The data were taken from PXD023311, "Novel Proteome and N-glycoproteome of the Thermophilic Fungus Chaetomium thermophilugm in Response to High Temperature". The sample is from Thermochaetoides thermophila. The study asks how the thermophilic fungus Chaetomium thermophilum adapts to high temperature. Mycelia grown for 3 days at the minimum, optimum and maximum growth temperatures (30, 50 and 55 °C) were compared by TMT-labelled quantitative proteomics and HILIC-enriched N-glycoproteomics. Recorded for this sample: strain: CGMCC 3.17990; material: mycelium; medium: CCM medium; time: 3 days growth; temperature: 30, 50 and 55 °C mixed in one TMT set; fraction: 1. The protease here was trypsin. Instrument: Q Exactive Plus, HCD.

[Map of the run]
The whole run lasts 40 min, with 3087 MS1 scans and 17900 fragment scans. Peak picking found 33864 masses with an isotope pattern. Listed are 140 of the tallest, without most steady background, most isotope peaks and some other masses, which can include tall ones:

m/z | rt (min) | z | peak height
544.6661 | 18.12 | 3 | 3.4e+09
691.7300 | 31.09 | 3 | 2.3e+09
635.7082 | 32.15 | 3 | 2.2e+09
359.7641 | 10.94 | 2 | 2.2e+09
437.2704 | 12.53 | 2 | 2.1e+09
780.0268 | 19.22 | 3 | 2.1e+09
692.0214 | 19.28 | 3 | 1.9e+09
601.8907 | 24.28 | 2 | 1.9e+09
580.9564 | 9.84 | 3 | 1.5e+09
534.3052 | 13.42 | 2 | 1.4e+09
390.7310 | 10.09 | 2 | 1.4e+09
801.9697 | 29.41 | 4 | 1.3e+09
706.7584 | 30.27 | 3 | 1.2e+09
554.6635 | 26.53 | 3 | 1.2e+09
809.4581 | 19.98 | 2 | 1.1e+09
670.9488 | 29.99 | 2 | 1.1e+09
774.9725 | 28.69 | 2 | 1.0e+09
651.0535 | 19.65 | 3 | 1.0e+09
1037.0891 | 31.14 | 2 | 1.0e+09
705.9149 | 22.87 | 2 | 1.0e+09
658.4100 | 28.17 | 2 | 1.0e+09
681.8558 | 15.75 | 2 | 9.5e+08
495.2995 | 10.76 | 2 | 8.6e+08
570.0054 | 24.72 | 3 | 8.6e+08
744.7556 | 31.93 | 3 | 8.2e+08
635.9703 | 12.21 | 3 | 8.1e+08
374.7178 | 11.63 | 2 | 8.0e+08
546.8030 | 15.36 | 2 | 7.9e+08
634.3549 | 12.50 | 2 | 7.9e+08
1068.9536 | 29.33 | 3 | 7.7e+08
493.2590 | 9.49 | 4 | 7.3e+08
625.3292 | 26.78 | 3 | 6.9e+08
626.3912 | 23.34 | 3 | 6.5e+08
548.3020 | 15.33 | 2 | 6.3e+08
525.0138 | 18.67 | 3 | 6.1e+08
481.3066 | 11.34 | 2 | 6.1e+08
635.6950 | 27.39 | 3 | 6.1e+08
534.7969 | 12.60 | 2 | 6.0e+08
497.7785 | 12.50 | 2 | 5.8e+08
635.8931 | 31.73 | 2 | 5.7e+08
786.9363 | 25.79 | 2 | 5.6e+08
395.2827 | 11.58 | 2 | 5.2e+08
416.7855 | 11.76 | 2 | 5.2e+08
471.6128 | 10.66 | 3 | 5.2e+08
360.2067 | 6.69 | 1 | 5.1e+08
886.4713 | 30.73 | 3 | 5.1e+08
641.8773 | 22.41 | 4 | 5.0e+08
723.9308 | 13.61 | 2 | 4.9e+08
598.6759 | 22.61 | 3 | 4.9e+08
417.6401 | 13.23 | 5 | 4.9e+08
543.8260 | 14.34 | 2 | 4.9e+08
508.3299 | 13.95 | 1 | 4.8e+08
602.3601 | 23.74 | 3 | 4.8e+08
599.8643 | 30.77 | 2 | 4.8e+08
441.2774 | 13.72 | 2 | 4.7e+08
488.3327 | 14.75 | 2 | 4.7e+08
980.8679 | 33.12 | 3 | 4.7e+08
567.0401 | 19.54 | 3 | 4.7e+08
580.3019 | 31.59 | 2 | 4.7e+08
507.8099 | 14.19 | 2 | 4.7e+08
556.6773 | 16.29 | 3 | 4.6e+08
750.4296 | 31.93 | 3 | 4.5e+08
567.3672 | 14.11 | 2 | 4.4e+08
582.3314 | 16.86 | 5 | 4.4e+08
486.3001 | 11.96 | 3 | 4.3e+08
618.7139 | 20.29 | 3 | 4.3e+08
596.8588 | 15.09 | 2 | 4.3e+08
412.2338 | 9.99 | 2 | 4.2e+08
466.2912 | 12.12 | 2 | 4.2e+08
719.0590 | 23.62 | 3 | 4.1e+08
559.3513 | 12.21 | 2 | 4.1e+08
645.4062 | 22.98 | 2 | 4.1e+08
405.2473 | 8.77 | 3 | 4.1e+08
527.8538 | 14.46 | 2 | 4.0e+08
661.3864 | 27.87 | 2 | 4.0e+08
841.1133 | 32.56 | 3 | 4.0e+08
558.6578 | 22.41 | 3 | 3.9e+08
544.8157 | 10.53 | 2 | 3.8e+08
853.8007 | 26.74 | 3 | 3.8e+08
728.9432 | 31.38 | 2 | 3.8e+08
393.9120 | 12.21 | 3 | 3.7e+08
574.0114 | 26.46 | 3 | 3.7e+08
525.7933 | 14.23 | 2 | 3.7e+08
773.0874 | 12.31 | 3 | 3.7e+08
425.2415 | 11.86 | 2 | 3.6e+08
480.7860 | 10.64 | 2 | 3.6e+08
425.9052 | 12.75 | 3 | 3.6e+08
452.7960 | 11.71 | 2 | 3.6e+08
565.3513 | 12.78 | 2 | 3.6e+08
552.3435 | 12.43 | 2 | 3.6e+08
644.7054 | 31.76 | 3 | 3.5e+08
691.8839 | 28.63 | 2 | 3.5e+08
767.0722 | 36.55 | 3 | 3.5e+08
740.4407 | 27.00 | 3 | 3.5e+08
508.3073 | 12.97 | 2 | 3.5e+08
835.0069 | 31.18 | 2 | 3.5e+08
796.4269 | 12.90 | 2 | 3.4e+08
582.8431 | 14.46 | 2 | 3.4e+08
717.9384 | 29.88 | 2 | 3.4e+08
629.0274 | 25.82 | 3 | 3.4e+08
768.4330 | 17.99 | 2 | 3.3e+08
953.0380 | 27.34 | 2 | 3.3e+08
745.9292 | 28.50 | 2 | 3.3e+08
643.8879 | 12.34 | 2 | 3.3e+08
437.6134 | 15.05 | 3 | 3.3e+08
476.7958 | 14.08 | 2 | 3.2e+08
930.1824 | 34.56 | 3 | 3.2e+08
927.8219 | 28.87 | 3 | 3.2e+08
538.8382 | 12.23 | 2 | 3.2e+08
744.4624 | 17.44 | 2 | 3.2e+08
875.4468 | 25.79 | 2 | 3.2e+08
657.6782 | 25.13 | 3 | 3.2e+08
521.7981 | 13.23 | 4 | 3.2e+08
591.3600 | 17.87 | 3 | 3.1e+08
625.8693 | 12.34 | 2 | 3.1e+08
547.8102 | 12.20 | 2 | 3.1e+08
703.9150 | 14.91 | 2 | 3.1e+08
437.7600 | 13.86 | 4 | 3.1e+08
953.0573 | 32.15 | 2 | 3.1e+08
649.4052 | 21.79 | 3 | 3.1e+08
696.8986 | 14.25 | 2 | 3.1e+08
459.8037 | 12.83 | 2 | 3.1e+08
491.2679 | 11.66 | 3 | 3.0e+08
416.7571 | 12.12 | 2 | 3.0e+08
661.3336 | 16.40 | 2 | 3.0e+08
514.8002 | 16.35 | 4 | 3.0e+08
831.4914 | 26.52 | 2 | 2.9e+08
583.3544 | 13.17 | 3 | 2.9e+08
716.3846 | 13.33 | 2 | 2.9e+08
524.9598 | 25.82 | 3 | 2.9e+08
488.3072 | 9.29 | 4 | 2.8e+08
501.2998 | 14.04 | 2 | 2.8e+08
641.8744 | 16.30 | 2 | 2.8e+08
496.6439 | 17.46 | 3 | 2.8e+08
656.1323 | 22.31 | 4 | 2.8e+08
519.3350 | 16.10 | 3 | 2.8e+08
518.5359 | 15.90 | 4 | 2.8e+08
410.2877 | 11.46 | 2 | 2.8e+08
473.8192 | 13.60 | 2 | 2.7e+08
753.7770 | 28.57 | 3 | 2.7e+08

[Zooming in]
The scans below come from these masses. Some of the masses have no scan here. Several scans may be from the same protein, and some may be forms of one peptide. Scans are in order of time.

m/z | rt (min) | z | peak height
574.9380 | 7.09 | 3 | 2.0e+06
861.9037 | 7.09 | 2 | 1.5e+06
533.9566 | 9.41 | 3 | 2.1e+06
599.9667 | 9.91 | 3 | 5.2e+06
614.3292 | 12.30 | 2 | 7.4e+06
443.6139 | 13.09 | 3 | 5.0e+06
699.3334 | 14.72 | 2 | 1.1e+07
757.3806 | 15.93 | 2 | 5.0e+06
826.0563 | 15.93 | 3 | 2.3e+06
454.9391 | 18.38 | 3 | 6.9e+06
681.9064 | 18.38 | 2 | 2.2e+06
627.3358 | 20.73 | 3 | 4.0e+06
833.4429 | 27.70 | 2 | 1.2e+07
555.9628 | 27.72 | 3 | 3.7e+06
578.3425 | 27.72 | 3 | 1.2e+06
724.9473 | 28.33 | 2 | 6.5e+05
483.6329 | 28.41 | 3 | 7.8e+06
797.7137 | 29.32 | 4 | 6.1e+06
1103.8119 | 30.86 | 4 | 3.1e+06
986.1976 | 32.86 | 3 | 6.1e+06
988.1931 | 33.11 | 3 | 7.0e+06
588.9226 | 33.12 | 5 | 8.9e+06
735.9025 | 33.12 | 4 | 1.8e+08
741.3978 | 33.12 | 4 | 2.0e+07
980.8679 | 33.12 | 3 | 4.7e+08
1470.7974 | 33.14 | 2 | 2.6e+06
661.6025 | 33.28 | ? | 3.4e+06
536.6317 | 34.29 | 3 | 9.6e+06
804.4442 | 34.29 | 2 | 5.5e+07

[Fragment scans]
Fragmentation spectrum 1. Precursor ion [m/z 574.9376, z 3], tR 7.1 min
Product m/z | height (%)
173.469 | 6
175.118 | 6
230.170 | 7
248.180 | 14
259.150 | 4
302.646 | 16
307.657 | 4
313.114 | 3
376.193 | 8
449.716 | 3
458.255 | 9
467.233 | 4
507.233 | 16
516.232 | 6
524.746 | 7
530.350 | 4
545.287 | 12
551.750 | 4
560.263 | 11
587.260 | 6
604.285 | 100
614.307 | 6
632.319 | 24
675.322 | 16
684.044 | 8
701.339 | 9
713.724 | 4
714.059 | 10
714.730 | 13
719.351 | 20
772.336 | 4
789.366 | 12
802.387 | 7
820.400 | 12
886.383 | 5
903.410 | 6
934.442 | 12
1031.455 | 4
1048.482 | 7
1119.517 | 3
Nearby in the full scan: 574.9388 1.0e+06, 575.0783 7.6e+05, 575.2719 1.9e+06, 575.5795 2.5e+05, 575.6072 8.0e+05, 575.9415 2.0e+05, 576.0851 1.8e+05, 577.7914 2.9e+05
Marked peaks:
175.118: y1
230.170: intact tag
302.646: y5²⁺
376.193: y3
458.255: b2
507.233: y4
545.287: b3
587.260: y5-NH3
604.285: y5
614.307: b4-H2O
632.319: b4
675.322: y6
701.339: b5-H2O
719.351: b5
772.336: y7-NH3
789.366: y7
802.387: b6-H2O
820.400: b6
886.383: y8-NH3
903.410: y8
934.442: b7
1031.455: b8-NH3
1048.482: b8
1119.517: b9
Interpretation: [TMT6plex]-NNSSSTNNAPMSNR
Reliability: confident

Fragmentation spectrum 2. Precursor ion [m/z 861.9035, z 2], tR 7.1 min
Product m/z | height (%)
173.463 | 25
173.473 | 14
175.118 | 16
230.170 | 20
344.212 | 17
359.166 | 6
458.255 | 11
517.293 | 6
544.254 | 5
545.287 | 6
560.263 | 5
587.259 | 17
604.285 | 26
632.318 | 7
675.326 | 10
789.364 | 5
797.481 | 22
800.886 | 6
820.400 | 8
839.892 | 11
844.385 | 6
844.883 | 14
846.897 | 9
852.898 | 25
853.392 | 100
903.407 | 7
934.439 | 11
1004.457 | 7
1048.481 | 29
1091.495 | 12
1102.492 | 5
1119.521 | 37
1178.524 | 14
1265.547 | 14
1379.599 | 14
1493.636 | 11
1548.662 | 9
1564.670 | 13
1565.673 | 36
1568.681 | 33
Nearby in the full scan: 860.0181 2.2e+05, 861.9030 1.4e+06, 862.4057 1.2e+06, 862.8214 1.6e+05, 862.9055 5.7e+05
The same neutral mass as scan 1, in a different charge state and at about the same time. The peaks in common include that scan's b7, b8, b9, y1, y5, y6, y7 and y8.
Marked peaks:
175.118: y1
230.170: intact tag
344.212: b1
359.166: y3-NH3
458.255: b2
517.293: a3
545.287: b3
587.259: y5-NH3
604.285: y5
632.318: b4
675.326: y6
789.364: y7
820.400: b6
852.898: precursor-H2O²⁺
853.392: precursor-NH3²⁺
903.407: y8
934.439: b7
1004.457: y9
1048.481: b8
1091.495: y10
1102.492: b9-NH3
1119.521: b9
1178.524: y11
1265.547: y12
1379.599: y13
Interpretation: [TMT6plex]-NNSSSTNNAPMSNR
Reliability: confident

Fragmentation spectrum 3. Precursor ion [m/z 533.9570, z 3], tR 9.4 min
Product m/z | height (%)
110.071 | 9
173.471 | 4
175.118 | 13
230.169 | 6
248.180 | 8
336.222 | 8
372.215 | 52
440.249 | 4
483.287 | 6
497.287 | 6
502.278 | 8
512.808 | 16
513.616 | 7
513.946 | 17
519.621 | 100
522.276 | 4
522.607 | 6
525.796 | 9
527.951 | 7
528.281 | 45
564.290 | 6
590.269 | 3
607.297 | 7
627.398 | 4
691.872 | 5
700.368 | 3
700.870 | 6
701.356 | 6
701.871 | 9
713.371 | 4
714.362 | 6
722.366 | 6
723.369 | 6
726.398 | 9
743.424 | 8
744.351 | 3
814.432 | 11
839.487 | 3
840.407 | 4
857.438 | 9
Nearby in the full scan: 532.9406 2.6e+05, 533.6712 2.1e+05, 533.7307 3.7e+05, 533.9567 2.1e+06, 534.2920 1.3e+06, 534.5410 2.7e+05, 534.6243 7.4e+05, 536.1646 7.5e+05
Marked peaks: none
Interpretation: unassigned

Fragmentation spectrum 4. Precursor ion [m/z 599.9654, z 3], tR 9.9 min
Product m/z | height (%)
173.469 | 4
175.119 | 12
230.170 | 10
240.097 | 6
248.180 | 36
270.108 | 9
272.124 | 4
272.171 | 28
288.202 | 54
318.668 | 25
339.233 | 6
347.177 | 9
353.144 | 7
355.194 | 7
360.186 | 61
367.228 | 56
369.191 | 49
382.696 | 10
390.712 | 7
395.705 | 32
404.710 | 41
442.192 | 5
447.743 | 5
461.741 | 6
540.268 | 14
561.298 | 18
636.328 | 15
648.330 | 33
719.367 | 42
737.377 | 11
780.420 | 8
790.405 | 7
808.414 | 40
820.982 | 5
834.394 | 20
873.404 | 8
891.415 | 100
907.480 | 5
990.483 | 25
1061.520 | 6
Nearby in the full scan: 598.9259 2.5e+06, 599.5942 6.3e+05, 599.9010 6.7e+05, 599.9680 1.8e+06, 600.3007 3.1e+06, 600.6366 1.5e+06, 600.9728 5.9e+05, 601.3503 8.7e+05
Marked peaks:
175.119: y1
230.170: intact tag
270.108: internal-PGD
272.124: internal-VGD
288.202: y2
318.668: b4²⁺
339.233: a1
360.186: y7²⁺
367.228: b1
369.191: b5²⁺
395.705: b6-H2O²⁺
404.710: b6²⁺
442.192: internal-PGDTA
540.268: b9²⁺
561.298: y5
636.328: b4
648.330: y6
719.367: y7
737.377: b5
780.420: a6
790.405: b6-H2O
808.414: b6
834.394: y8
873.404: y9-H2O
891.415: y9
907.480: b7
990.483: y10
1061.520: y11
Interpretation: [TMT6plex]-HPGDTAVGDASGTDIR
Reliability: confident

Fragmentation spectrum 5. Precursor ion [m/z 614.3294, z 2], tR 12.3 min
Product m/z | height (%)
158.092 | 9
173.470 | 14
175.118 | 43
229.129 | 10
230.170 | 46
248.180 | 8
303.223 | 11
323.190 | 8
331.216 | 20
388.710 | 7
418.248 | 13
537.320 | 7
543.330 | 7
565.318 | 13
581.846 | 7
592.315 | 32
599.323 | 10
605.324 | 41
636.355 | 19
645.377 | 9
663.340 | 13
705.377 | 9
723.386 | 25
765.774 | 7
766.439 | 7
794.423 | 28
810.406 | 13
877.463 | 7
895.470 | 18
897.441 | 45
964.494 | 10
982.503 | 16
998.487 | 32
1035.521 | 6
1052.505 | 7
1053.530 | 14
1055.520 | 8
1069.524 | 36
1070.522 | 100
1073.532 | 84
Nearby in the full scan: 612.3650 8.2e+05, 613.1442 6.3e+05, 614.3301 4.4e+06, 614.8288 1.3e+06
Marked peaks:
158.092: y1-NH3
175.118: y1
229.129: y2-NH3
230.170: intact tag
303.223: a1
331.216: b1
418.248: b2
537.320: a3
565.318: b3
605.324: precursor-H2O²⁺
636.355: b4
663.340: y7
705.377: b5-H2O
723.386: b5
794.423: b6
810.406: y8
877.463: b7-H2O
895.470: b7
897.441: y9
964.494: b8-H2O
982.503: b8
1035.521: b9-H2O
1053.530: b9
Interpretation: [TMT6plex]-TSFASATSAR
Reliability: confident

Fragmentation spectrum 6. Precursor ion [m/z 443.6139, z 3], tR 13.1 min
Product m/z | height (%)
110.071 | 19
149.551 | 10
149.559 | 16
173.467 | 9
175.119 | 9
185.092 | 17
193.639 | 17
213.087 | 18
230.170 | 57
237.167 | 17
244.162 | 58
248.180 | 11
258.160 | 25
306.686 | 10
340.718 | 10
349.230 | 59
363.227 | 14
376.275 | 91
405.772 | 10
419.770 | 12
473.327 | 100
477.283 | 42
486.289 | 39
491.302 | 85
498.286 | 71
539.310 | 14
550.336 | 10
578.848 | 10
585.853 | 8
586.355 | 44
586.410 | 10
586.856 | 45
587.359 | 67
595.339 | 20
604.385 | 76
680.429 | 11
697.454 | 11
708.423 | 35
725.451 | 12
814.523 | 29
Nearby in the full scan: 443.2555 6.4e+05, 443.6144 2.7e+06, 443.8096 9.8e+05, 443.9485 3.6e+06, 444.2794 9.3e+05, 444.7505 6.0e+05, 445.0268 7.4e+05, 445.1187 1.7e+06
Marked peaks:
193.639: b1²⁺
230.170: intact tag
258.160: b2²⁺
306.686: b3²⁺
363.227: b4²⁺
376.275: y1
419.770: b5²⁺
477.283: b6²⁺
491.302: y2
498.286: b2-NH3
587.359: y3-NH3
595.339: b3-NH3
604.385: y3
697.454: a4
708.423: b4-NH3
725.451: b4
814.523: y5
Interpretation: [TMT6plex]-REPIIDK[TMT6plex]
Reliability: confident

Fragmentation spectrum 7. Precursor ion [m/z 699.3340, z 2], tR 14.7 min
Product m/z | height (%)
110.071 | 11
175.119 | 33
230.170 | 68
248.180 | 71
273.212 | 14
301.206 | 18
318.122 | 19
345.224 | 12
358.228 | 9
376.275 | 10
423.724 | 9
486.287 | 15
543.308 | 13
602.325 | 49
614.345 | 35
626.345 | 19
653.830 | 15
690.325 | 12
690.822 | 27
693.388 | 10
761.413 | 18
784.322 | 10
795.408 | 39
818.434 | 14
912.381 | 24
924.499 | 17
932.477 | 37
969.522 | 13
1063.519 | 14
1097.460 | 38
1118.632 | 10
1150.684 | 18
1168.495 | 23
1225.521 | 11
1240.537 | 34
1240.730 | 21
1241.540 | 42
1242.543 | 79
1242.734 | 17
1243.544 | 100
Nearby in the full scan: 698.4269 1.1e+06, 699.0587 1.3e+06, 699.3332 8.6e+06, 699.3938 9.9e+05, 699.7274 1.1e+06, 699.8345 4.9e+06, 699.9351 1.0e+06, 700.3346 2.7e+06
Marked peaks:
175.119: y1
230.170: intact tag
273.212: a1
301.206: b1
318.122: y2-NH3
358.228: b2
486.287: b3
543.308: b4
614.345: b5
690.325: precursor-H2O²⁺
690.822: precursor-NH3²⁺
761.413: b6
784.322: y6
818.434: b7
912.381: y8
932.477: b8
1063.519: b9
1097.460: y10
Interpretation: [TMT6plex]-AGQGAFGNMC[Carbamidomethyl]R
Reliability: confident

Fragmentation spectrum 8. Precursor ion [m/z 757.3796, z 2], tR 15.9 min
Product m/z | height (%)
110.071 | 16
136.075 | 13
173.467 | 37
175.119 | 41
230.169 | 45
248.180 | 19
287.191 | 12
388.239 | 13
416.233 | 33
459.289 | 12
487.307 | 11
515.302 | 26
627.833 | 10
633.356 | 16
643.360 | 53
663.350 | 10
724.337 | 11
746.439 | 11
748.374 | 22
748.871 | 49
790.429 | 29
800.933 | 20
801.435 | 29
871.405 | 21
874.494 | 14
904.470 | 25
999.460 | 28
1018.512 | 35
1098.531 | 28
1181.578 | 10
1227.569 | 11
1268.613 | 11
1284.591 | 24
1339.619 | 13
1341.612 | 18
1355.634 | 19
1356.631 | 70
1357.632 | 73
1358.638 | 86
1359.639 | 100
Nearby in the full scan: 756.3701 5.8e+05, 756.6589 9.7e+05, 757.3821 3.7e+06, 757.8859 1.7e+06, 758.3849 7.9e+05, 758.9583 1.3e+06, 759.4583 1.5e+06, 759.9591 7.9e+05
Marked peaks:
136.075: imm Y
175.119: y1
230.169: intact tag
287.191: b1
388.239: a2
416.233: b2
487.307: a3
515.302: b3
643.360: b4
724.337: y6
748.374: precursor-H2O²⁺
748.871: precursor-NH3²⁺
790.429: b5
871.405: y7
904.470: b6
999.460: y8
1018.512: b7
1098.531: y9
1181.578: b8
1227.569: y10
1268.613: b9
Interpretation: [TMT6plex]-GEVQFNNYSAR
Reliability: confident

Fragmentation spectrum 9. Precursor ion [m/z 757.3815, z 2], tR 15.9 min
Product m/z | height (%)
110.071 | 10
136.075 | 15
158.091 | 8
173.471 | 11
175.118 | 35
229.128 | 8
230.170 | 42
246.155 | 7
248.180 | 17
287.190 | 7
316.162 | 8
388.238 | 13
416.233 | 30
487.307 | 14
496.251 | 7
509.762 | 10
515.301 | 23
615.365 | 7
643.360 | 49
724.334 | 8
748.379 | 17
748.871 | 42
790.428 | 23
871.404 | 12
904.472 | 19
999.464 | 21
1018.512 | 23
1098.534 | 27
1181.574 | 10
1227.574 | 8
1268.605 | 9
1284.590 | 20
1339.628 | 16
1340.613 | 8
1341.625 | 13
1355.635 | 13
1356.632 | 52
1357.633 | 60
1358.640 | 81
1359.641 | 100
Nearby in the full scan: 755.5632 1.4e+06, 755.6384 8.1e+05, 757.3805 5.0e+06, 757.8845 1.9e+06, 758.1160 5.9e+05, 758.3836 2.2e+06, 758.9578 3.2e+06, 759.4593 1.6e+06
The same precursor as scan 8 and at about the same time. Recurring here: that scan's b8, b9, y1, y6, y7, y8, y9 and y10.
Marked peaks:
136.075: imm Y
158.091: y1-NH3
175.118: y1
229.128: y2-NH3
230.170: intact tag
246.155: y2
287.190: b1
316.162: y3-NH3
388.238: a2
416.233: b2
487.307: a3
496.251: y4
515.301: b3
615.365: a4
643.360: b4
724.334: y6
748.379: precursor-H2O²⁺
748.871: precursor-NH3²⁺
790.428: b5
871.404: y7
904.472: b6
999.464: y8
1018.512: b7
1098.534: y9
1181.574: b8
1227.574: y10
1268.605: b9
Interpretation: [TMT6plex]-GEVQFNNYSAR
Reliability: confident

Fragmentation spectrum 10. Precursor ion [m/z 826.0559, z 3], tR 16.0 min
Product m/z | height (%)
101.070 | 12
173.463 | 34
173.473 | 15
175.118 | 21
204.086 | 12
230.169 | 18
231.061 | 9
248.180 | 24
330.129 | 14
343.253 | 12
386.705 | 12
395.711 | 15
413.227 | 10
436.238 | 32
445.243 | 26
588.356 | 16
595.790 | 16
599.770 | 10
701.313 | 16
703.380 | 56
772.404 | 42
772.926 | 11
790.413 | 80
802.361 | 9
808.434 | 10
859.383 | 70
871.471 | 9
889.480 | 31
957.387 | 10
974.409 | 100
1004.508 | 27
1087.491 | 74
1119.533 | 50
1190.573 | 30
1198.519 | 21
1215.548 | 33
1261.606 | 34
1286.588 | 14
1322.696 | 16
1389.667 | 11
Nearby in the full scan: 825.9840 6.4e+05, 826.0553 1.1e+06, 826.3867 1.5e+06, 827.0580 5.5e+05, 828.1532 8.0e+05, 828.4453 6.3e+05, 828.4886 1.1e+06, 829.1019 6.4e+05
Marked peaks:
101.070: imm Q
175.118: y1
230.169: intact tag
231.061: internal-DD
330.129: internal-VDD
343.253: b1
413.227: y3
588.356: b4
599.770: y10-NH3²⁺
701.313: y5
703.380: b5
772.404: b6-H2O
790.413: b6
802.361: y6
859.383: y7
871.471: b7-H2O
889.480: b7
957.387: y8-NH3
974.409: y8
1004.508: b8
1087.491: y9
1119.533: b9
1190.573: b10
1198.519: y10-NH3
1215.548: y10
1261.606: b11
1286.588: y11
1389.667: b12
Interpretation: [TMT6plex]-ISGTDSVDDAAQLDGTC[Carbamidomethyl]QTHR
Reliability: confident

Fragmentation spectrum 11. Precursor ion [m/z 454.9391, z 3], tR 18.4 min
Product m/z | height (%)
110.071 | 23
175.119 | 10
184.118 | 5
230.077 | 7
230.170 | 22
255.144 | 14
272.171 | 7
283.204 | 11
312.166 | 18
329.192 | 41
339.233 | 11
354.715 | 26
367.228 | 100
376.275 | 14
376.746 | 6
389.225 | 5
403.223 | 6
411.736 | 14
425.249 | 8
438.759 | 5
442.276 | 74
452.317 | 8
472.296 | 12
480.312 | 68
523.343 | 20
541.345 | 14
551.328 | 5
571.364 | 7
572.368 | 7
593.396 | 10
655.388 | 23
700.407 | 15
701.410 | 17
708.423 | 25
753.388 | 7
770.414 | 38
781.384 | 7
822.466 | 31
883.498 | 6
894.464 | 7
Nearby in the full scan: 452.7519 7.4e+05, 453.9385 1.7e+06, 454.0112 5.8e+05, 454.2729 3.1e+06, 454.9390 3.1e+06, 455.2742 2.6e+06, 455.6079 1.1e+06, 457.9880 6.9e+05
Marked peaks:
110.071: imm H
175.119: y1
184.118: b1²⁺
230.077: internal-DN
230.170: intact tag
255.144: y2-NH3
272.171: y2
312.166: y3-NH3
329.192: y3
339.233: a1
354.715: b4²⁺
367.228: b1
403.223: b5-NH3²⁺
411.736: b5²⁺
425.249: y4-NH3
442.276: y4
452.317: a2
480.312: b2
541.345: y5
593.396: b3
655.388: y6
708.423: b4
753.388: y7-NH3
770.414: y7
822.466: b5
883.498: y8
Interpretation: [TMT6plex]-HIIDNVLGPR
Reliability: confident

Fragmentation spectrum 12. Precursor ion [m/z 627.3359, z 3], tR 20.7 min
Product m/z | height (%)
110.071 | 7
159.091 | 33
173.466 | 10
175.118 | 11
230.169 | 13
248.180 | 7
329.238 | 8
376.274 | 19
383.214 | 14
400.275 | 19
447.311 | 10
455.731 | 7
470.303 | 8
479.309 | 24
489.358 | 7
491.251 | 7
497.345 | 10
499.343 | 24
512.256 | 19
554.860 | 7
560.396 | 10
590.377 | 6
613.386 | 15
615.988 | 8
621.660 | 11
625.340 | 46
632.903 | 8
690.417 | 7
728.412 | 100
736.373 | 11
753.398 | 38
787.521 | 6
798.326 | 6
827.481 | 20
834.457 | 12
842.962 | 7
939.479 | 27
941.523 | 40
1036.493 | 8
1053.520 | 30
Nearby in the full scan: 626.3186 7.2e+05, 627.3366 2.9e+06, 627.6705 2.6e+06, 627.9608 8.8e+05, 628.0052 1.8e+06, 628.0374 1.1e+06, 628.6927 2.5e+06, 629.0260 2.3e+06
Marked peaks:
110.071: imm H
159.091: imm W
175.118: y1
230.169: intact tag
329.238: b1
383.214: y3
400.275: b2
499.343: b3
512.256: y4
613.386: b4
621.660: precursor-NH3³⁺
625.340: y5
728.412: b5
736.373: y6-NH3
753.398: y6
827.481: b6
939.479: y7
941.523: b7
1036.493: y8-NH3
1053.520: y8
Interpretation: [TMT6plex]-VAVNDVNWQLEHAR
Reliability: confident

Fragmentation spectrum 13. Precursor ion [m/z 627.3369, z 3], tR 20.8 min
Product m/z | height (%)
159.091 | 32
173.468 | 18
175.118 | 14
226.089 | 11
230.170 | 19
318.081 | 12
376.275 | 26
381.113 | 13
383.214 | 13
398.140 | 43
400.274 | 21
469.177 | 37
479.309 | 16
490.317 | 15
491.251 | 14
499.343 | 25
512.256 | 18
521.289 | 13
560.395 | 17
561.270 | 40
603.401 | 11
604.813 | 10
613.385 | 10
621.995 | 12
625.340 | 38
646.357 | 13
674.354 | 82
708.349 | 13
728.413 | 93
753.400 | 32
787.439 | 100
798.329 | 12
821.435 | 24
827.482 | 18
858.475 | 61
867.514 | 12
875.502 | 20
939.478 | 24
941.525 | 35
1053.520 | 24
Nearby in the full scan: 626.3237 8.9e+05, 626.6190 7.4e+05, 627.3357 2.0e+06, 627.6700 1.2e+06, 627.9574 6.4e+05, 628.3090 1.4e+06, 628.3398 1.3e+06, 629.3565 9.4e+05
The same precursor as scan 12 and at about the same time. Shared peaks include scan 12's b7, y1, y3, y4, y5, y6, y7 and y8.
Marked peaks:
159.091: imm W
175.118: y1
230.170: intact tag
383.214: y3
400.274: b2
499.343: b3
512.256: y4
613.385: b4
625.340: y5
728.413: b5
753.400: y6
827.482: b6
939.478: y7
941.525: b7
1053.520: y8
Interpretation: [TMT6plex]-VAVNDVNWQLEHAR
Reliability: confident

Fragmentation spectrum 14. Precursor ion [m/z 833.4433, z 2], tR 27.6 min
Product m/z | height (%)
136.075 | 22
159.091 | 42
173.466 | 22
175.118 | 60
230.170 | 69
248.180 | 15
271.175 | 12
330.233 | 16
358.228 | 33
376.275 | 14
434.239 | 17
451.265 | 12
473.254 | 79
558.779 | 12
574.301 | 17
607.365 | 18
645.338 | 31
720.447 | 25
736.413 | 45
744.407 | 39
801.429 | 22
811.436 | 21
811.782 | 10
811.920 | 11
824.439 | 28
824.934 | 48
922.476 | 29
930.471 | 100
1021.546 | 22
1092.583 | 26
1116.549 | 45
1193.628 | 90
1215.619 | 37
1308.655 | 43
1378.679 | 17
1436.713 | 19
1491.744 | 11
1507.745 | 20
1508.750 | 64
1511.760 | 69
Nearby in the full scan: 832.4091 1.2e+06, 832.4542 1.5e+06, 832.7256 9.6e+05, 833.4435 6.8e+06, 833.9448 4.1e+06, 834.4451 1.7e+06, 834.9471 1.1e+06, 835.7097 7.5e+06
Marked peaks:
136.075: imm Y
159.091: imm W
175.118: y1
230.170: intact tag
271.175: y2-NH3
330.233: a1
358.228: b1
434.239: y3-NH3
451.265: y3
473.254: b2
574.301: b3
645.338: b4
736.413: y5
744.407: b5
801.429: b6
824.439: precursor-H2O²⁺
824.934: precursor-NH3²⁺
922.476: y7
930.471: b7
1021.546: y8
1092.583: y9
1116.549: b8
1193.628: y10
1215.619: b9
1308.655: y11
1378.679: b10
Interpretation: [TMT6plex]-QDTAVGEWVYLR
Reliability: confident

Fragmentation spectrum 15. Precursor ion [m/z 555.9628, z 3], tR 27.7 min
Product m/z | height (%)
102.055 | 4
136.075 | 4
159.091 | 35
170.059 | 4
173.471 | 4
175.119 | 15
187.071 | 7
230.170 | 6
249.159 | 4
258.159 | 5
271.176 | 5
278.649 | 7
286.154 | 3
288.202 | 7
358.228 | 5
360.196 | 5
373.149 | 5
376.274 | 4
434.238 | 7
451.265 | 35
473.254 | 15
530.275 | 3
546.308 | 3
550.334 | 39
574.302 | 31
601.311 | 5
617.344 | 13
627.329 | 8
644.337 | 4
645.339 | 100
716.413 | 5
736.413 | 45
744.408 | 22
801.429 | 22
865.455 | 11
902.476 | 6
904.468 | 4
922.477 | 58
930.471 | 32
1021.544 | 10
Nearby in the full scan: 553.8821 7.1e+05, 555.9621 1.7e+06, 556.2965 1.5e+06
Same neutral mass as scan 14, in a different charge state and at about the same time. Recurring here: that scan's b5, b6, b7, y1, y3, y5, y7 and y8.
Marked peaks:
102.055: imm E
136.075: imm Y
159.091: imm W
175.119: y1
187.071: internal-GE
230.170: intact tag
258.159: internal-WV-CO
271.176: y2-NH3
286.154: internal-WV
288.202: y2
358.228: b1
360.196: y5-NH3²⁺
373.149: internal-GEW
434.238: y3-NH3
451.265: y3
473.254: b2
546.308: a3
550.334: y4
574.302: b3
617.344: a4
627.329: b4-H2O
645.339: b4
716.413: a5
736.413: y5
744.408: b5
801.429: b6
865.455: y6
902.476: a7
904.468: y7-H2O
922.477: y7
930.471: b7
1021.544: y8
Interpretation: [TMT6plex]-QDTAVGEWVYLR
Reliability: confident

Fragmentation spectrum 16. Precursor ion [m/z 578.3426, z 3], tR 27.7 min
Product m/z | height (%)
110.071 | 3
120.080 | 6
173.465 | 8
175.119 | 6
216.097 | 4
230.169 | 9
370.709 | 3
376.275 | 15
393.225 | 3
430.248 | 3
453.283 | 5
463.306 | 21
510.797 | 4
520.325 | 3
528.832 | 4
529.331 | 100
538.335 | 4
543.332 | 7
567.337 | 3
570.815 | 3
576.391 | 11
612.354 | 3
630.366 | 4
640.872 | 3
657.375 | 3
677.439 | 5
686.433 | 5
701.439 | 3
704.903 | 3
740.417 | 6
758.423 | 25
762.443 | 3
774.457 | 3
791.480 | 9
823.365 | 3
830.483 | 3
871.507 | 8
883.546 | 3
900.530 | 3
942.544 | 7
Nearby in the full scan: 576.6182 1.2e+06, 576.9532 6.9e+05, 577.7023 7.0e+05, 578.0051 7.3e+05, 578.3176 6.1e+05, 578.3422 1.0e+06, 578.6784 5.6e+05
Marked peaks:
230.169: intact tag
376.275: y1
430.248: b2
463.306: y2
543.332: b3
576.391: y3
612.354: b4-H2O
630.366: b4
677.439: y4
740.417: b5-H2O
758.423: b5
774.457: y5-NH3
791.480: y5
871.507: b6
942.544: b7
Interpretation: [TMT6plex]-EAISQLANTLSK[TMT6plex]
Reliability: confident

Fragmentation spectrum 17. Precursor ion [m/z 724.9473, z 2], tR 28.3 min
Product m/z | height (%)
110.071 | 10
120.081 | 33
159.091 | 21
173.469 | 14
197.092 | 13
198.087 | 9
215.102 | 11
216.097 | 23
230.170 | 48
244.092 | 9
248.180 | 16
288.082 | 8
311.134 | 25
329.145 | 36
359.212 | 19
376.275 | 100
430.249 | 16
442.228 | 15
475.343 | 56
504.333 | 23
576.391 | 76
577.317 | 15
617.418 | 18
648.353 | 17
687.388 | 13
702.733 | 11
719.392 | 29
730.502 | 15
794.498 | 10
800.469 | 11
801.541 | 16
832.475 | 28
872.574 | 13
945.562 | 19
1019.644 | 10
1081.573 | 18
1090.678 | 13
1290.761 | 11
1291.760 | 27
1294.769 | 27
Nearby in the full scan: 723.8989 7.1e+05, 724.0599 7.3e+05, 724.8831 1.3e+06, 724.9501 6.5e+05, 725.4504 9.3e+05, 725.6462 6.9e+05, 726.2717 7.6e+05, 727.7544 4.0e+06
Marked peaks:
120.081: imm F
230.170: intact tag
359.212: b1
376.275: y1
430.249: b2
504.333: y2
577.317: b3
617.418: y3
648.353: b4
719.392: b5
730.502: y4
801.541: y5
832.475: b6
872.574: y6
945.562: b7
1019.644: y7
1090.678: y8
Interpretation: [TMT6plex]-EAFAALIQK[TMT6plex]
Reliability: confident

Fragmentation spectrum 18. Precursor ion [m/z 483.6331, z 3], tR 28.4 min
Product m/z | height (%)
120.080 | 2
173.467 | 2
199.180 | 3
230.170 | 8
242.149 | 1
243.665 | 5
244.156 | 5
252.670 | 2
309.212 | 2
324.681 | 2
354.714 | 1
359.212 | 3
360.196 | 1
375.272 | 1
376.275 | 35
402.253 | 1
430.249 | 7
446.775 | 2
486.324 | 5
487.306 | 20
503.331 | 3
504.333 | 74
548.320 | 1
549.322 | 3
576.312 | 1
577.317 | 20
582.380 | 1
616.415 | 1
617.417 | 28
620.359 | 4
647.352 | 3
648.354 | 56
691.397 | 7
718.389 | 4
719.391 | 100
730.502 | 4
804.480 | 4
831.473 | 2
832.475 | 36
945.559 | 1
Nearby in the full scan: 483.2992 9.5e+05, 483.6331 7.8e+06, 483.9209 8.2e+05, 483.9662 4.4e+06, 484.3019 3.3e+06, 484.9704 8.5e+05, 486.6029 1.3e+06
Same neutral mass as scan 17, in a different charge state and at about the same time. Recurring here: scan 17's b4, b5, b6, b7, y1, y2, y3 and y4.
Marked peaks:
120.080: imm F
230.170: intact tag
242.149: internal-IQ
244.156: y2-NH3²⁺
252.670: y2²⁺
309.212: y3²⁺
359.212: b1
376.275: y1
402.253: a2
430.249: b2
486.324: y2-H2O
487.306: y2-NH3
504.333: y2
549.322: a3
577.317: b3
617.417: y3
620.359: a4
648.354: b4
691.397: a5
719.391: b5
730.502: y4
804.480: a6
832.475: b6
945.559: b7
Interpretation: [TMT6plex]-EAFAALIQK[TMT6plex]
Reliability: confident

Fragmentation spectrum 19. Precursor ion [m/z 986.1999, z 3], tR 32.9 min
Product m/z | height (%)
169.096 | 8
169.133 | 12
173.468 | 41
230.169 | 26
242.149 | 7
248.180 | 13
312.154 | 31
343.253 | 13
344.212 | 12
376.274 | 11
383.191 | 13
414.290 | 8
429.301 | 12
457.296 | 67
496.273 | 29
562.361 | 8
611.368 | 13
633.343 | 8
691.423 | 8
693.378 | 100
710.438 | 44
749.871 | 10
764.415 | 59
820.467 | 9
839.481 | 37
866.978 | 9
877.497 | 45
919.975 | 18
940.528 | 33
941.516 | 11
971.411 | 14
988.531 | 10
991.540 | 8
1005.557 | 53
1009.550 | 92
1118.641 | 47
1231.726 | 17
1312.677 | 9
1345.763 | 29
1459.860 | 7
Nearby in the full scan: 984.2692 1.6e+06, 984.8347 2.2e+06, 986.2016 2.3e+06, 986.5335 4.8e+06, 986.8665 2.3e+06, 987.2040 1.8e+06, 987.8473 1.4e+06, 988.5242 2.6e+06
Marked peaks:
169.096: internal-AP
230.169: intact tag
242.149: internal-LQ
344.212: b1
383.191: internal-PGVE
429.301: a2
457.296: b2
611.368: b4
693.378: y7
710.438: b5
764.415: y8
839.481: b6
877.497: y9
940.528: b7
988.531: y10-NH3
1005.557: y10
1118.641: y11
1231.726: y12
1312.677: b10
1345.763: y13
Interpretation: [TMT6plex]-NIPGVETC[Carbamidomethyl]P[Oxidation]VDALNLLQLAPGGHLGR
Reliability: leaning

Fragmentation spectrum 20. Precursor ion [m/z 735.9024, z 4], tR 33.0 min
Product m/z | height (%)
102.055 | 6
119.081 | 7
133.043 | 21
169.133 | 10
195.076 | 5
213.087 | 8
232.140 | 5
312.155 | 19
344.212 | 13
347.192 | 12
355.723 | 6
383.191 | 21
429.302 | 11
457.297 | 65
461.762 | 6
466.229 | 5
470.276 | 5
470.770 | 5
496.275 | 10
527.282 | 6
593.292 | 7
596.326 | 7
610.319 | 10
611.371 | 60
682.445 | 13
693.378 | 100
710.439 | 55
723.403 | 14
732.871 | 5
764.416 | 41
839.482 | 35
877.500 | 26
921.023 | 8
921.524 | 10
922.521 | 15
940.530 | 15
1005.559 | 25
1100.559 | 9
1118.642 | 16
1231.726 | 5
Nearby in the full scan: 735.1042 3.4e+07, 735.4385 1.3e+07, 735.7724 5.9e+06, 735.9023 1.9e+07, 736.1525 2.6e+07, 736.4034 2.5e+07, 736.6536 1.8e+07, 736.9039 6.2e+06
Marked peaks:
102.055: imm E
133.043: imm C(cam)
232.140: y2
312.155: internal-PVD
344.212: b1
347.192: y7²⁺
383.191: internal-PGVE
429.302: a2
457.297: b2
496.275: internal-PVDAL
596.326: y6
610.319: internal-PVDALN
611.371: b4
682.445: a5
693.378: y7
710.439: b5
764.416: y8
839.482: b6
877.500: y9
921.023: y18²⁺
921.524: y18²⁺ iso1
922.521: b7-H2O
940.530: b7
1005.559: y10
1100.559: b8
1118.642: y11
1231.726: y12
Interpretation: [TMT6plex]-NIPGVETC[Carbamidomethyl]PVDALNLLQLAPGGHLGR
Reliability: confident

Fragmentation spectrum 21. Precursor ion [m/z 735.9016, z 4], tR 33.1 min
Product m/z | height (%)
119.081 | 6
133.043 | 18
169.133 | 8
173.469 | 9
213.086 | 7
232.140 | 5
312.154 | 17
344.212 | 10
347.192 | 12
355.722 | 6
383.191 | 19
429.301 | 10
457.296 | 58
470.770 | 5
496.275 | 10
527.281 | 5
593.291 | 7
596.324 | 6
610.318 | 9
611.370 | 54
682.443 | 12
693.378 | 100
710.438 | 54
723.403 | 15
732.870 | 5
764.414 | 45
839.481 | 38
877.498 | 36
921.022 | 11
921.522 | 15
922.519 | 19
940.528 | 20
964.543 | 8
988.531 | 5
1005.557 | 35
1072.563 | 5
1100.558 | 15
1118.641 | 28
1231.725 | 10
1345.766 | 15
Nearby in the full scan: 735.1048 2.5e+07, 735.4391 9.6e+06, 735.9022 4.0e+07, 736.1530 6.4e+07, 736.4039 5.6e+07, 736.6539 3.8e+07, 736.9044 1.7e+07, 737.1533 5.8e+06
Same precursor as scan 20 and at about the same time. Shared peaks include scan 20's y7, y7²⁺, y8, y9, y10, y11, y12 and y18²⁺.
Marked peaks:
133.043: imm C(cam)
232.140: y2
312.154: internal-PVD
344.212: b1
347.192: y7²⁺
383.191: internal-PGVE
429.301: a2
457.296: b2
496.275: internal-PVDAL
596.324: y6
610.318: internal-PVDALN
611.370: b4
682.443: a5
693.378: y7
710.438: b5
764.414: y8
839.481: b6
877.498: y9
921.022: y18²⁺
921.522: y18²⁺ iso1
922.519: b7-H2O
940.528: b7
988.531: y10-NH3
1005.557: y10
1072.563: a8
1100.558: b8
1118.641: y11
1231.725: y12
1345.766: y13
Interpretation: [TMT6plex]-NIPGVETC[Carbamidomethyl]PVDALNLLQLAPGGHLGR
Reliability: confident

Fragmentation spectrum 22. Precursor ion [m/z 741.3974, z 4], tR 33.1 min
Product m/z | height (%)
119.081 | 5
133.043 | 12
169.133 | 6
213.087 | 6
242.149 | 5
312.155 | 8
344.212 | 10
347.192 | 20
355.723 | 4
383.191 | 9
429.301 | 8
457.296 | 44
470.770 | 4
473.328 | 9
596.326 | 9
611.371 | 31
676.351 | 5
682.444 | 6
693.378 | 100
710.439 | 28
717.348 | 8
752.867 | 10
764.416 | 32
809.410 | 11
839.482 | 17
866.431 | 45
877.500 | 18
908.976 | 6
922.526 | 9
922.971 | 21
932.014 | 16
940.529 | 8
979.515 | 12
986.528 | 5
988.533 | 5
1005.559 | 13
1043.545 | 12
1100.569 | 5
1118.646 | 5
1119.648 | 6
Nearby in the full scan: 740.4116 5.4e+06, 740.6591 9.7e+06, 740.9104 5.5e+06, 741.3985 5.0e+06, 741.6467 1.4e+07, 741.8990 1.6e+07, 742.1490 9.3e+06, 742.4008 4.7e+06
Compared with scan 20, this peptide measures about 21.98 Da heavier. Recurring here: scan 20's b8, y6, y7, y7²⁺, y8, y9, y10 and y11. Shifted by that mass, divided by the ion's charge: scan 20's y18²⁺ to 932.014.
Marked peaks:
133.043: imm C(cam)
242.149: internal-LQ
344.212: b1
347.192: y7²⁺
383.191: internal-PGVE
429.301: a2
457.296: b2
596.326: y6
611.371: b4
676.351: y7-NH3
682.444: a5
693.378: y7
710.439: b5
764.416: y8
839.482: b6
877.500: y9
922.526: b7-H2O
932.014: y18²⁺
940.529: b7
988.533: y10-NH3
1005.559: y10
1100.569: b8
1118.646: y11
1119.648: y11 iso1
Interpretation: [TMT6plex]-NIPGVETC[Carbamidomethyl]PVDALNLLQLAPGGHLGR with a sodium ion in place of a proton (+21.982 Da) (unlocalised)
Reliability: fairly confident

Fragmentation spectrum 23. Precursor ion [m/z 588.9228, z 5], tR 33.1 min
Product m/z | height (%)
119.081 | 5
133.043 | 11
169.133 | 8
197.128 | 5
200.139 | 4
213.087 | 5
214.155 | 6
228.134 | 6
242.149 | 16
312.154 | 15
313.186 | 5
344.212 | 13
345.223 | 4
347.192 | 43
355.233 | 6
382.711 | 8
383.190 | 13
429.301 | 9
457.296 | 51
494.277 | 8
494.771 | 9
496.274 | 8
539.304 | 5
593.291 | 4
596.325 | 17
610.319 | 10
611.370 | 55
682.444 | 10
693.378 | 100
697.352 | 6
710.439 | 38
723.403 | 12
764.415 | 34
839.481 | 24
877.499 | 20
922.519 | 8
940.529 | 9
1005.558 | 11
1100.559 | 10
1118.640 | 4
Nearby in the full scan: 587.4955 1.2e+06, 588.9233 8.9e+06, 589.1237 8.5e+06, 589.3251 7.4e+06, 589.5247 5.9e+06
The same neutral mass as scan 21, in a different charge state and at about the same time. The peaks in common include scan 21's b8, y6, y7, y7²⁺, y8, y9, y10 and y11.
Marked peaks:
133.043: imm C(cam)
169.133: internal-PV-CO
197.128: internal-PV
200.139: internal-LN-CO
214.155: internal-LQ-CO
228.134: internal-LN
242.149: internal-LQ
312.154: internal-PVD
313.186: internal-QLA
344.212: b1
345.223: y3
347.192: y7²⁺
355.233: internal-LLQ
382.711: y8²⁺
383.190: internal-PGVE
429.301: a2
457.296: b2
494.771: y10-NH3²⁺
496.274: internal-PVDAL
539.304: y5
596.325: y6
610.319: internal-PVDALN
611.370: b4
682.444: a5
693.378: y7
710.439: b5
764.415: y8
839.481: b6
877.499: y9
922.519: b7-H2O
940.529: b7
1005.558: y10
1100.559: b8
1118.640: y11
Interpretation: [TMT6plex]-NIPGVETC[Carbamidomethyl]PVDALNLLQLAPGGHLGR
Reliability: confident

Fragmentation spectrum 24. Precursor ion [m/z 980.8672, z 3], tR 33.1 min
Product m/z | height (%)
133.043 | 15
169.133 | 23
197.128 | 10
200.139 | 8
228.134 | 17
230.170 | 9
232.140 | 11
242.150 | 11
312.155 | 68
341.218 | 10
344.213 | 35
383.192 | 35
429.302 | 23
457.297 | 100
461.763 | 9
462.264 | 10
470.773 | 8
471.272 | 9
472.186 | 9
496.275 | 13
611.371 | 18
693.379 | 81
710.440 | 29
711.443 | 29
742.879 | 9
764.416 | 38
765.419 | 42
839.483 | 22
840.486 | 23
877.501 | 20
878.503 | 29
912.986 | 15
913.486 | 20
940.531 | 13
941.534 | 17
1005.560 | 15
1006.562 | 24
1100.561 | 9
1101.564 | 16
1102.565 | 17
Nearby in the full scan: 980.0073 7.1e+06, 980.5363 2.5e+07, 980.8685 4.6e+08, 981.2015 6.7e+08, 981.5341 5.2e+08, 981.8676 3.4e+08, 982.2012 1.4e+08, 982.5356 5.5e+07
The same neutral mass as scan 20, at another charge and at about the same time. Shared peaks include that scan's b6, b7, b8, y2, y7, y8, y9 and y10.
Marked peaks:
133.043: imm C(cam)
169.133: internal-PV-CO
197.128: internal-PV
200.139: internal-LN-CO
228.134: internal-LN
230.170: intact tag
232.140: y2
242.150: internal-LQ
312.155: internal-PVD
341.218: internal-LNL
344.213: b1
383.192: internal-PGVE
429.302: a2
457.297: b2
472.186: internal-C[Carbamidomethyl]PVD
496.275: internal-PVDAL
611.371: b4
693.379: y7
710.440: b5
764.416: y8
839.483: b6
840.486: b6 iso1
877.501: y9
940.531: b7
1005.560: y10
1100.561: b8
Interpretation: [TMT6plex]-NIPGVETC[Carbamidomethyl]PVDALNLLQLAPGGHLGR
Reliability: fairly confident

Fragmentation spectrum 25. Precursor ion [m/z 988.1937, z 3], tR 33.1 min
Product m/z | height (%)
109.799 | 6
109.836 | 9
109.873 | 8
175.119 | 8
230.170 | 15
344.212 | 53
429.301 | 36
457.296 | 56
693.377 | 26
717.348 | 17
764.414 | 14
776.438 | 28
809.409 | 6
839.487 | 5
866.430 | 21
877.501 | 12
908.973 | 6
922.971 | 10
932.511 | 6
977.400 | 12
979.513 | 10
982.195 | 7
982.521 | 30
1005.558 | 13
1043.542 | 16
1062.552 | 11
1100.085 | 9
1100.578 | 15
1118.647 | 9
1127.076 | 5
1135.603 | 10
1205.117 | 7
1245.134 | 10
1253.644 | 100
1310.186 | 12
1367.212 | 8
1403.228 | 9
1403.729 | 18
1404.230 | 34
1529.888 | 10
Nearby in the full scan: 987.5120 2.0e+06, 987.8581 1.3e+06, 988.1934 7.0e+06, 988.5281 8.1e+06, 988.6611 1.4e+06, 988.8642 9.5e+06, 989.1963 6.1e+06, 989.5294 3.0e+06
Same neutral mass as scan 22, at another charge and at about the same time. Shared peaks include that scan's b1, b2, b6, y7, y8, y9, y10 and y11.
Marked peaks:
175.119: y1
230.170: intact tag
344.212: b1
429.301: a2
457.296: b2
693.377: y7
764.414: y8
839.487: b6
877.501: y9
982.195: precursor-H2O³⁺
982.521: precursor-NH3³⁺
1005.558: y10
1062.552: y20²⁺
1118.647: y11
1127.076: y21²⁺
1205.117: y23²⁺
1245.134: y24-NH3²⁺
1253.644: y24²⁺
1310.186: y25²⁺
1529.888: y15
Interpretation: [TMT6plex]-NIPGVETC[Carbamidomethyl]PVDALNLLQLAPGGHLGR with a sodium ion in place of a proton (+21.982 Da) (unlocalised)
Reliability: fairly confident

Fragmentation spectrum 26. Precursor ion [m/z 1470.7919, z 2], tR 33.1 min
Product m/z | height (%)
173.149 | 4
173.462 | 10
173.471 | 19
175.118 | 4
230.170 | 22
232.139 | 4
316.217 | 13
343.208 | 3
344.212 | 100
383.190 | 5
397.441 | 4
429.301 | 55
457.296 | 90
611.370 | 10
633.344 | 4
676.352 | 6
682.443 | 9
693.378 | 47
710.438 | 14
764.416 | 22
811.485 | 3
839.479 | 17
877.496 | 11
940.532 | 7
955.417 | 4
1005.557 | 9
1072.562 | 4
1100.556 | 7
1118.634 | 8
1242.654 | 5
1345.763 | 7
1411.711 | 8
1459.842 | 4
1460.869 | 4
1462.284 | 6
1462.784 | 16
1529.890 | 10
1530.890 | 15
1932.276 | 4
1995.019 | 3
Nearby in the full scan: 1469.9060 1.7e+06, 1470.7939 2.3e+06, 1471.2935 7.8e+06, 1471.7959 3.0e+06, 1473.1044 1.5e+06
Same neutral mass as scan 21, in a different charge state and at about the same time. The peaks in common include scan 21's b8, y2, y7, y8, y9, y10, y11 and y13.
Marked peaks:
175.118: y1
230.170: intact tag
232.139: y2
316.217: a1
344.212: b1
383.190: internal-PGVE
429.301: a2
457.296: b2
611.370: b4
676.352: y7-NH3
682.443: a5
693.378: y7
710.438: b5
764.416: y8
811.485: a6
839.479: b6
877.496: y9
940.532: b7
1005.557: y10
1072.562: a8
1100.556: b8
1118.634: y11
1242.654: y24²⁺
1345.763: y13
1411.711: b11
1462.284: precursor-NH3²⁺
1462.784: precursor-NH3²⁺ iso1
1529.890: y15
1530.890: y15 iso1
Interpretation: [TMT6plex]-NIPGVETC[Carbamidomethyl]PVDALNLLQLAPGGHLGR
Reliability: confident

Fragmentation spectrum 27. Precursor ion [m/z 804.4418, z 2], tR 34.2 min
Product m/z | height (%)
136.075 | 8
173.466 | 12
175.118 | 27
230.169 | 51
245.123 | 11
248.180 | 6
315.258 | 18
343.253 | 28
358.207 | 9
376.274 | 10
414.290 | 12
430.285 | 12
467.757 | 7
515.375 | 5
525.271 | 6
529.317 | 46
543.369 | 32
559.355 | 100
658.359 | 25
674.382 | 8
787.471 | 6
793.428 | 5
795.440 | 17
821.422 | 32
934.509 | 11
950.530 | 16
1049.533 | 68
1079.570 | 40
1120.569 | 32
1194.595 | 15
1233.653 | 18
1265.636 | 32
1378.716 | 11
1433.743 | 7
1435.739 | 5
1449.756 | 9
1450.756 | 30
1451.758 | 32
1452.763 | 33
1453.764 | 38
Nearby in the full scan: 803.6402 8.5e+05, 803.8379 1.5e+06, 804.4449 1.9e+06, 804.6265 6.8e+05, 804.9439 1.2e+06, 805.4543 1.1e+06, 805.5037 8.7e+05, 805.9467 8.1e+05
Marked peaks:
136.075: imm Y
175.118: y1
230.169: intact tag
245.123: y2-NH3
315.258: a1
343.253: b1
358.207: y3-NH3
414.290: b2
529.317: b3
559.355: y5
658.359: b4
674.382: y6
787.471: y7
793.428: a5
795.440: precursor-H2O²⁺
821.422: b5
934.509: b6
950.530: y8
1049.533: b7
1079.570: y9
1120.569: b8
1194.595: y10
1233.653: b9
1265.636: y11
Interpretation: [TMT6plex]-LADEYLDALLSR
Reliability: confident

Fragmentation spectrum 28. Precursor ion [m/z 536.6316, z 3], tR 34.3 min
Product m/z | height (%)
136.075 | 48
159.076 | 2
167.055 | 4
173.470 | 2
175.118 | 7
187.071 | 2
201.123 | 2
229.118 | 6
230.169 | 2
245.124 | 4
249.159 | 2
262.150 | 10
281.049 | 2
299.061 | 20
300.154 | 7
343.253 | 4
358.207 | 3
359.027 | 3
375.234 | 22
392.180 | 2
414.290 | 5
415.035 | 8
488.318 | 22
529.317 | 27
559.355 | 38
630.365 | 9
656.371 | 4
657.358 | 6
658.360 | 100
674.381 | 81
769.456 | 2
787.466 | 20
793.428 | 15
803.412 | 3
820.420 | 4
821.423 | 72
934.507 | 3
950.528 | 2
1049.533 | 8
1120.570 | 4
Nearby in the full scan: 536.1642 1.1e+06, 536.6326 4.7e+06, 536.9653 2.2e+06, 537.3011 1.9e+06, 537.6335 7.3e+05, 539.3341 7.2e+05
Same neutral mass as scan 27, at another charge and at about the same time. The peaks in common include that scan's b6, b7, b8, y1, y5, y6, y7 and y8.
Marked peaks:
136.075: imm Y
159.076: internal-AD-CO
175.118: y1
187.071: internal-AD
201.123: internal-LS
229.118: internal-LD
230.169: intact tag
245.124: y2-NH3
262.150: y2
300.154: internal-LDA
343.253: b1
358.207: y3-NH3
375.234: y3
392.180: internal-YLD
414.290: b2
488.318: y4
529.317: b3
559.355: y5
630.365: a4
656.371: y6-H2O
657.358: y6-NH3
658.360: b4
674.381: y6
769.456: y7-H2O
787.466: y7
793.428: a5
803.412: b5-H2O
821.423: b5
934.507: b6
950.528: y8
1049.533: b7
1120.570: b8
Interpretation: [TMT6plex]-LADEYLDALLSR
Reliability: confident

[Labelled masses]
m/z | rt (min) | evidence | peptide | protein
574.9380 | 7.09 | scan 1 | [TMT6plex]-NNSSSTNNAPMSNR | Uncharacterized protein (G0S5R9)
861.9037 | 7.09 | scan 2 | [TMT6plex]-NNSSSTNNAPMSNR | Uncharacterized protein (G0S5R9)
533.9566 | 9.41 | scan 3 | no label | -
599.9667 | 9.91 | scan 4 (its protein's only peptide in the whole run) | [TMT6plex]-HPGDTAVGDASGTDIR | Uncharacterized protein (G0RYS0) (rests on one peptide)
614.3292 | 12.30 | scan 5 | [TMT6plex]-TSFASATSAR | Uncharacterized protein (G0S5R9)
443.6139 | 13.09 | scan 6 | [TMT6plex]-REPIIDK[TMT6plex] | Uncharacterized protein (G0S6N5)
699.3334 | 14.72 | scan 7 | [TMT6plex]-AGQGAFGNMC[Carbamidomethyl]R | 60S ribosomal protein L4-like protein (G0SFC3)
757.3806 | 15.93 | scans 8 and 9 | [TMT6plex]-GEVQFNNYSAR | Putative resistance protein (G0S691)
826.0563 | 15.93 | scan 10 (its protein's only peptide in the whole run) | [TMT6plex]-ISGTDSVDDAAQLDGTC[Carbamidomethyl]QTHR | glycerol-3-phosphate dehydrogenase (G0RZ04) (rests on one peptide)
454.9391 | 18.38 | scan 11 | [TMT6plex]-HIIDNVLGPR | Putative resistance protein (G0S691)
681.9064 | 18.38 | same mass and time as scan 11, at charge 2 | [TMT6plex]-HIIDNVLGPR | Putative resistance protein (G0S691)
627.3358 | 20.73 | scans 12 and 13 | [TMT6plex]-VAVNDVNWQLEHAR | Uncharacterized protein (G0S6N5)
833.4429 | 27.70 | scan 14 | [TMT6plex]-QDTAVGEWVYLR | ferroxidase (G0S1Z8)
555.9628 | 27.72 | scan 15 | [TMT6plex]-QDTAVGEWVYLR | ferroxidase (G0S1Z8)
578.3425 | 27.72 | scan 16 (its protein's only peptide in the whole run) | [TMT6plex]-EAISQLANTLSK[TMT6plex] | PLC-like phosphodiesterase (G0SC23) (rests on one peptide)
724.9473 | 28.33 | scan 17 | [TMT6plex]-EAFAALIQK[TMT6plex] | Uncharacterized protein (G0S5R9)
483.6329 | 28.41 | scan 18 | [TMT6plex]-EAFAALIQK[TMT6plex] | Uncharacterized protein (G0S5R9)
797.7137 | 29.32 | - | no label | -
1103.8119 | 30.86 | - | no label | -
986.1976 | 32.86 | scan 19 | [TMT6plex]-NIPGVETC[Carbamidomethyl]P[Oxidation]VDALNLLQLAPGGHLGR (uncertain) | 60S ribosomal protein L4-like protein (G0SFC3), if the peptide is right
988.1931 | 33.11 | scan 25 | [TMT6plex]-NIPGVETC[Carbamidomethyl]PVDALNLLQLAPGGHLGR and a sodium ion in place of a proton (+21.982 Da), position not fixed by the fragments | 60S ribosomal protein L4-like protein (G0SFC3)
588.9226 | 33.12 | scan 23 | [TMT6plex]-NIPGVETC[Carbamidomethyl]PVDALNLLQLAPGGHLGR | 60S ribosomal protein L4-like protein (G0SFC3)
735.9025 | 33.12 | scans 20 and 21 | [TMT6plex]-NIPGVETC[Carbamidomethyl]PVDALNLLQLAPGGHLGR | 60S ribosomal protein L4-like protein (G0SFC3)
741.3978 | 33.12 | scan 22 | [TMT6plex]-NIPGVETC[Carbamidomethyl]PVDALNLLQLAPGGHLGR + a sodium ion in place of a proton (+21.982 Da) (site open) | 60S ribosomal protein L4-like protein (G0SFC3)
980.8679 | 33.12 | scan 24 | [TMT6plex]-NIPGVETC[Carbamidomethyl]PVDALNLLQLAPGGHLGR | 60S ribosomal protein L4-like protein (G0SFC3)
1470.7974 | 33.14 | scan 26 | [TMT6plex]-NIPGVETC[Carbamidomethyl]PVDALNLLQLAPGGHLGR | 60S ribosomal protein L4-like protein (G0SFC3)
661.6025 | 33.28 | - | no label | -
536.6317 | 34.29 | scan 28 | [TMT6plex]-LADEYLDALLSR | ferroxidase (G0S1Z8)
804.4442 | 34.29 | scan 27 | [TMT6plex]-LADEYLDALLSR | ferroxidase (G0S1Z8)

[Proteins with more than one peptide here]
- Scans 1, 2, 5, 17 and 18: 3 peptides of Uncharacterized protein (CTHT_0033390, G0S5R9, Chaetomium thermophilum). These scans cover residues 89-98, 255-268 and 454-462 of its 885 residues.
- Scans 6, 12 and 13: 2 peptides of Uncharacterized protein (CTHT_0035010, G0S6N5, Chaetomium thermophilum). These scans cover residues 339-352 and 510-516 of its 526 residues.
- Scans 7, 20, 21, 22, 23, 24, 25 and 26: 2 peptides of 60S ribosomal protein L4-like protein (CTHT_0061540, G0SFC3, Chaetomium thermophilum). These scans cover residues 86-96 and 228-253 of its 365 residues. Scan 19 may belong here too.
- Scans 8, 9 and 11: 2 peptides of Putative resistance protein (CTHT_0025910, G0S691, Chaetomium thermophilum). These scans cover residues 804-813 and 1311-1321 of its 1571 residues.
- Scans 14, 15, 27 and 28: 2 peptides of ferroxidase (CTHT_0015430, G0S1Z8, Chaetomium thermophilum). These scans cover residues 97-108 and 175-186 of its 210 residues.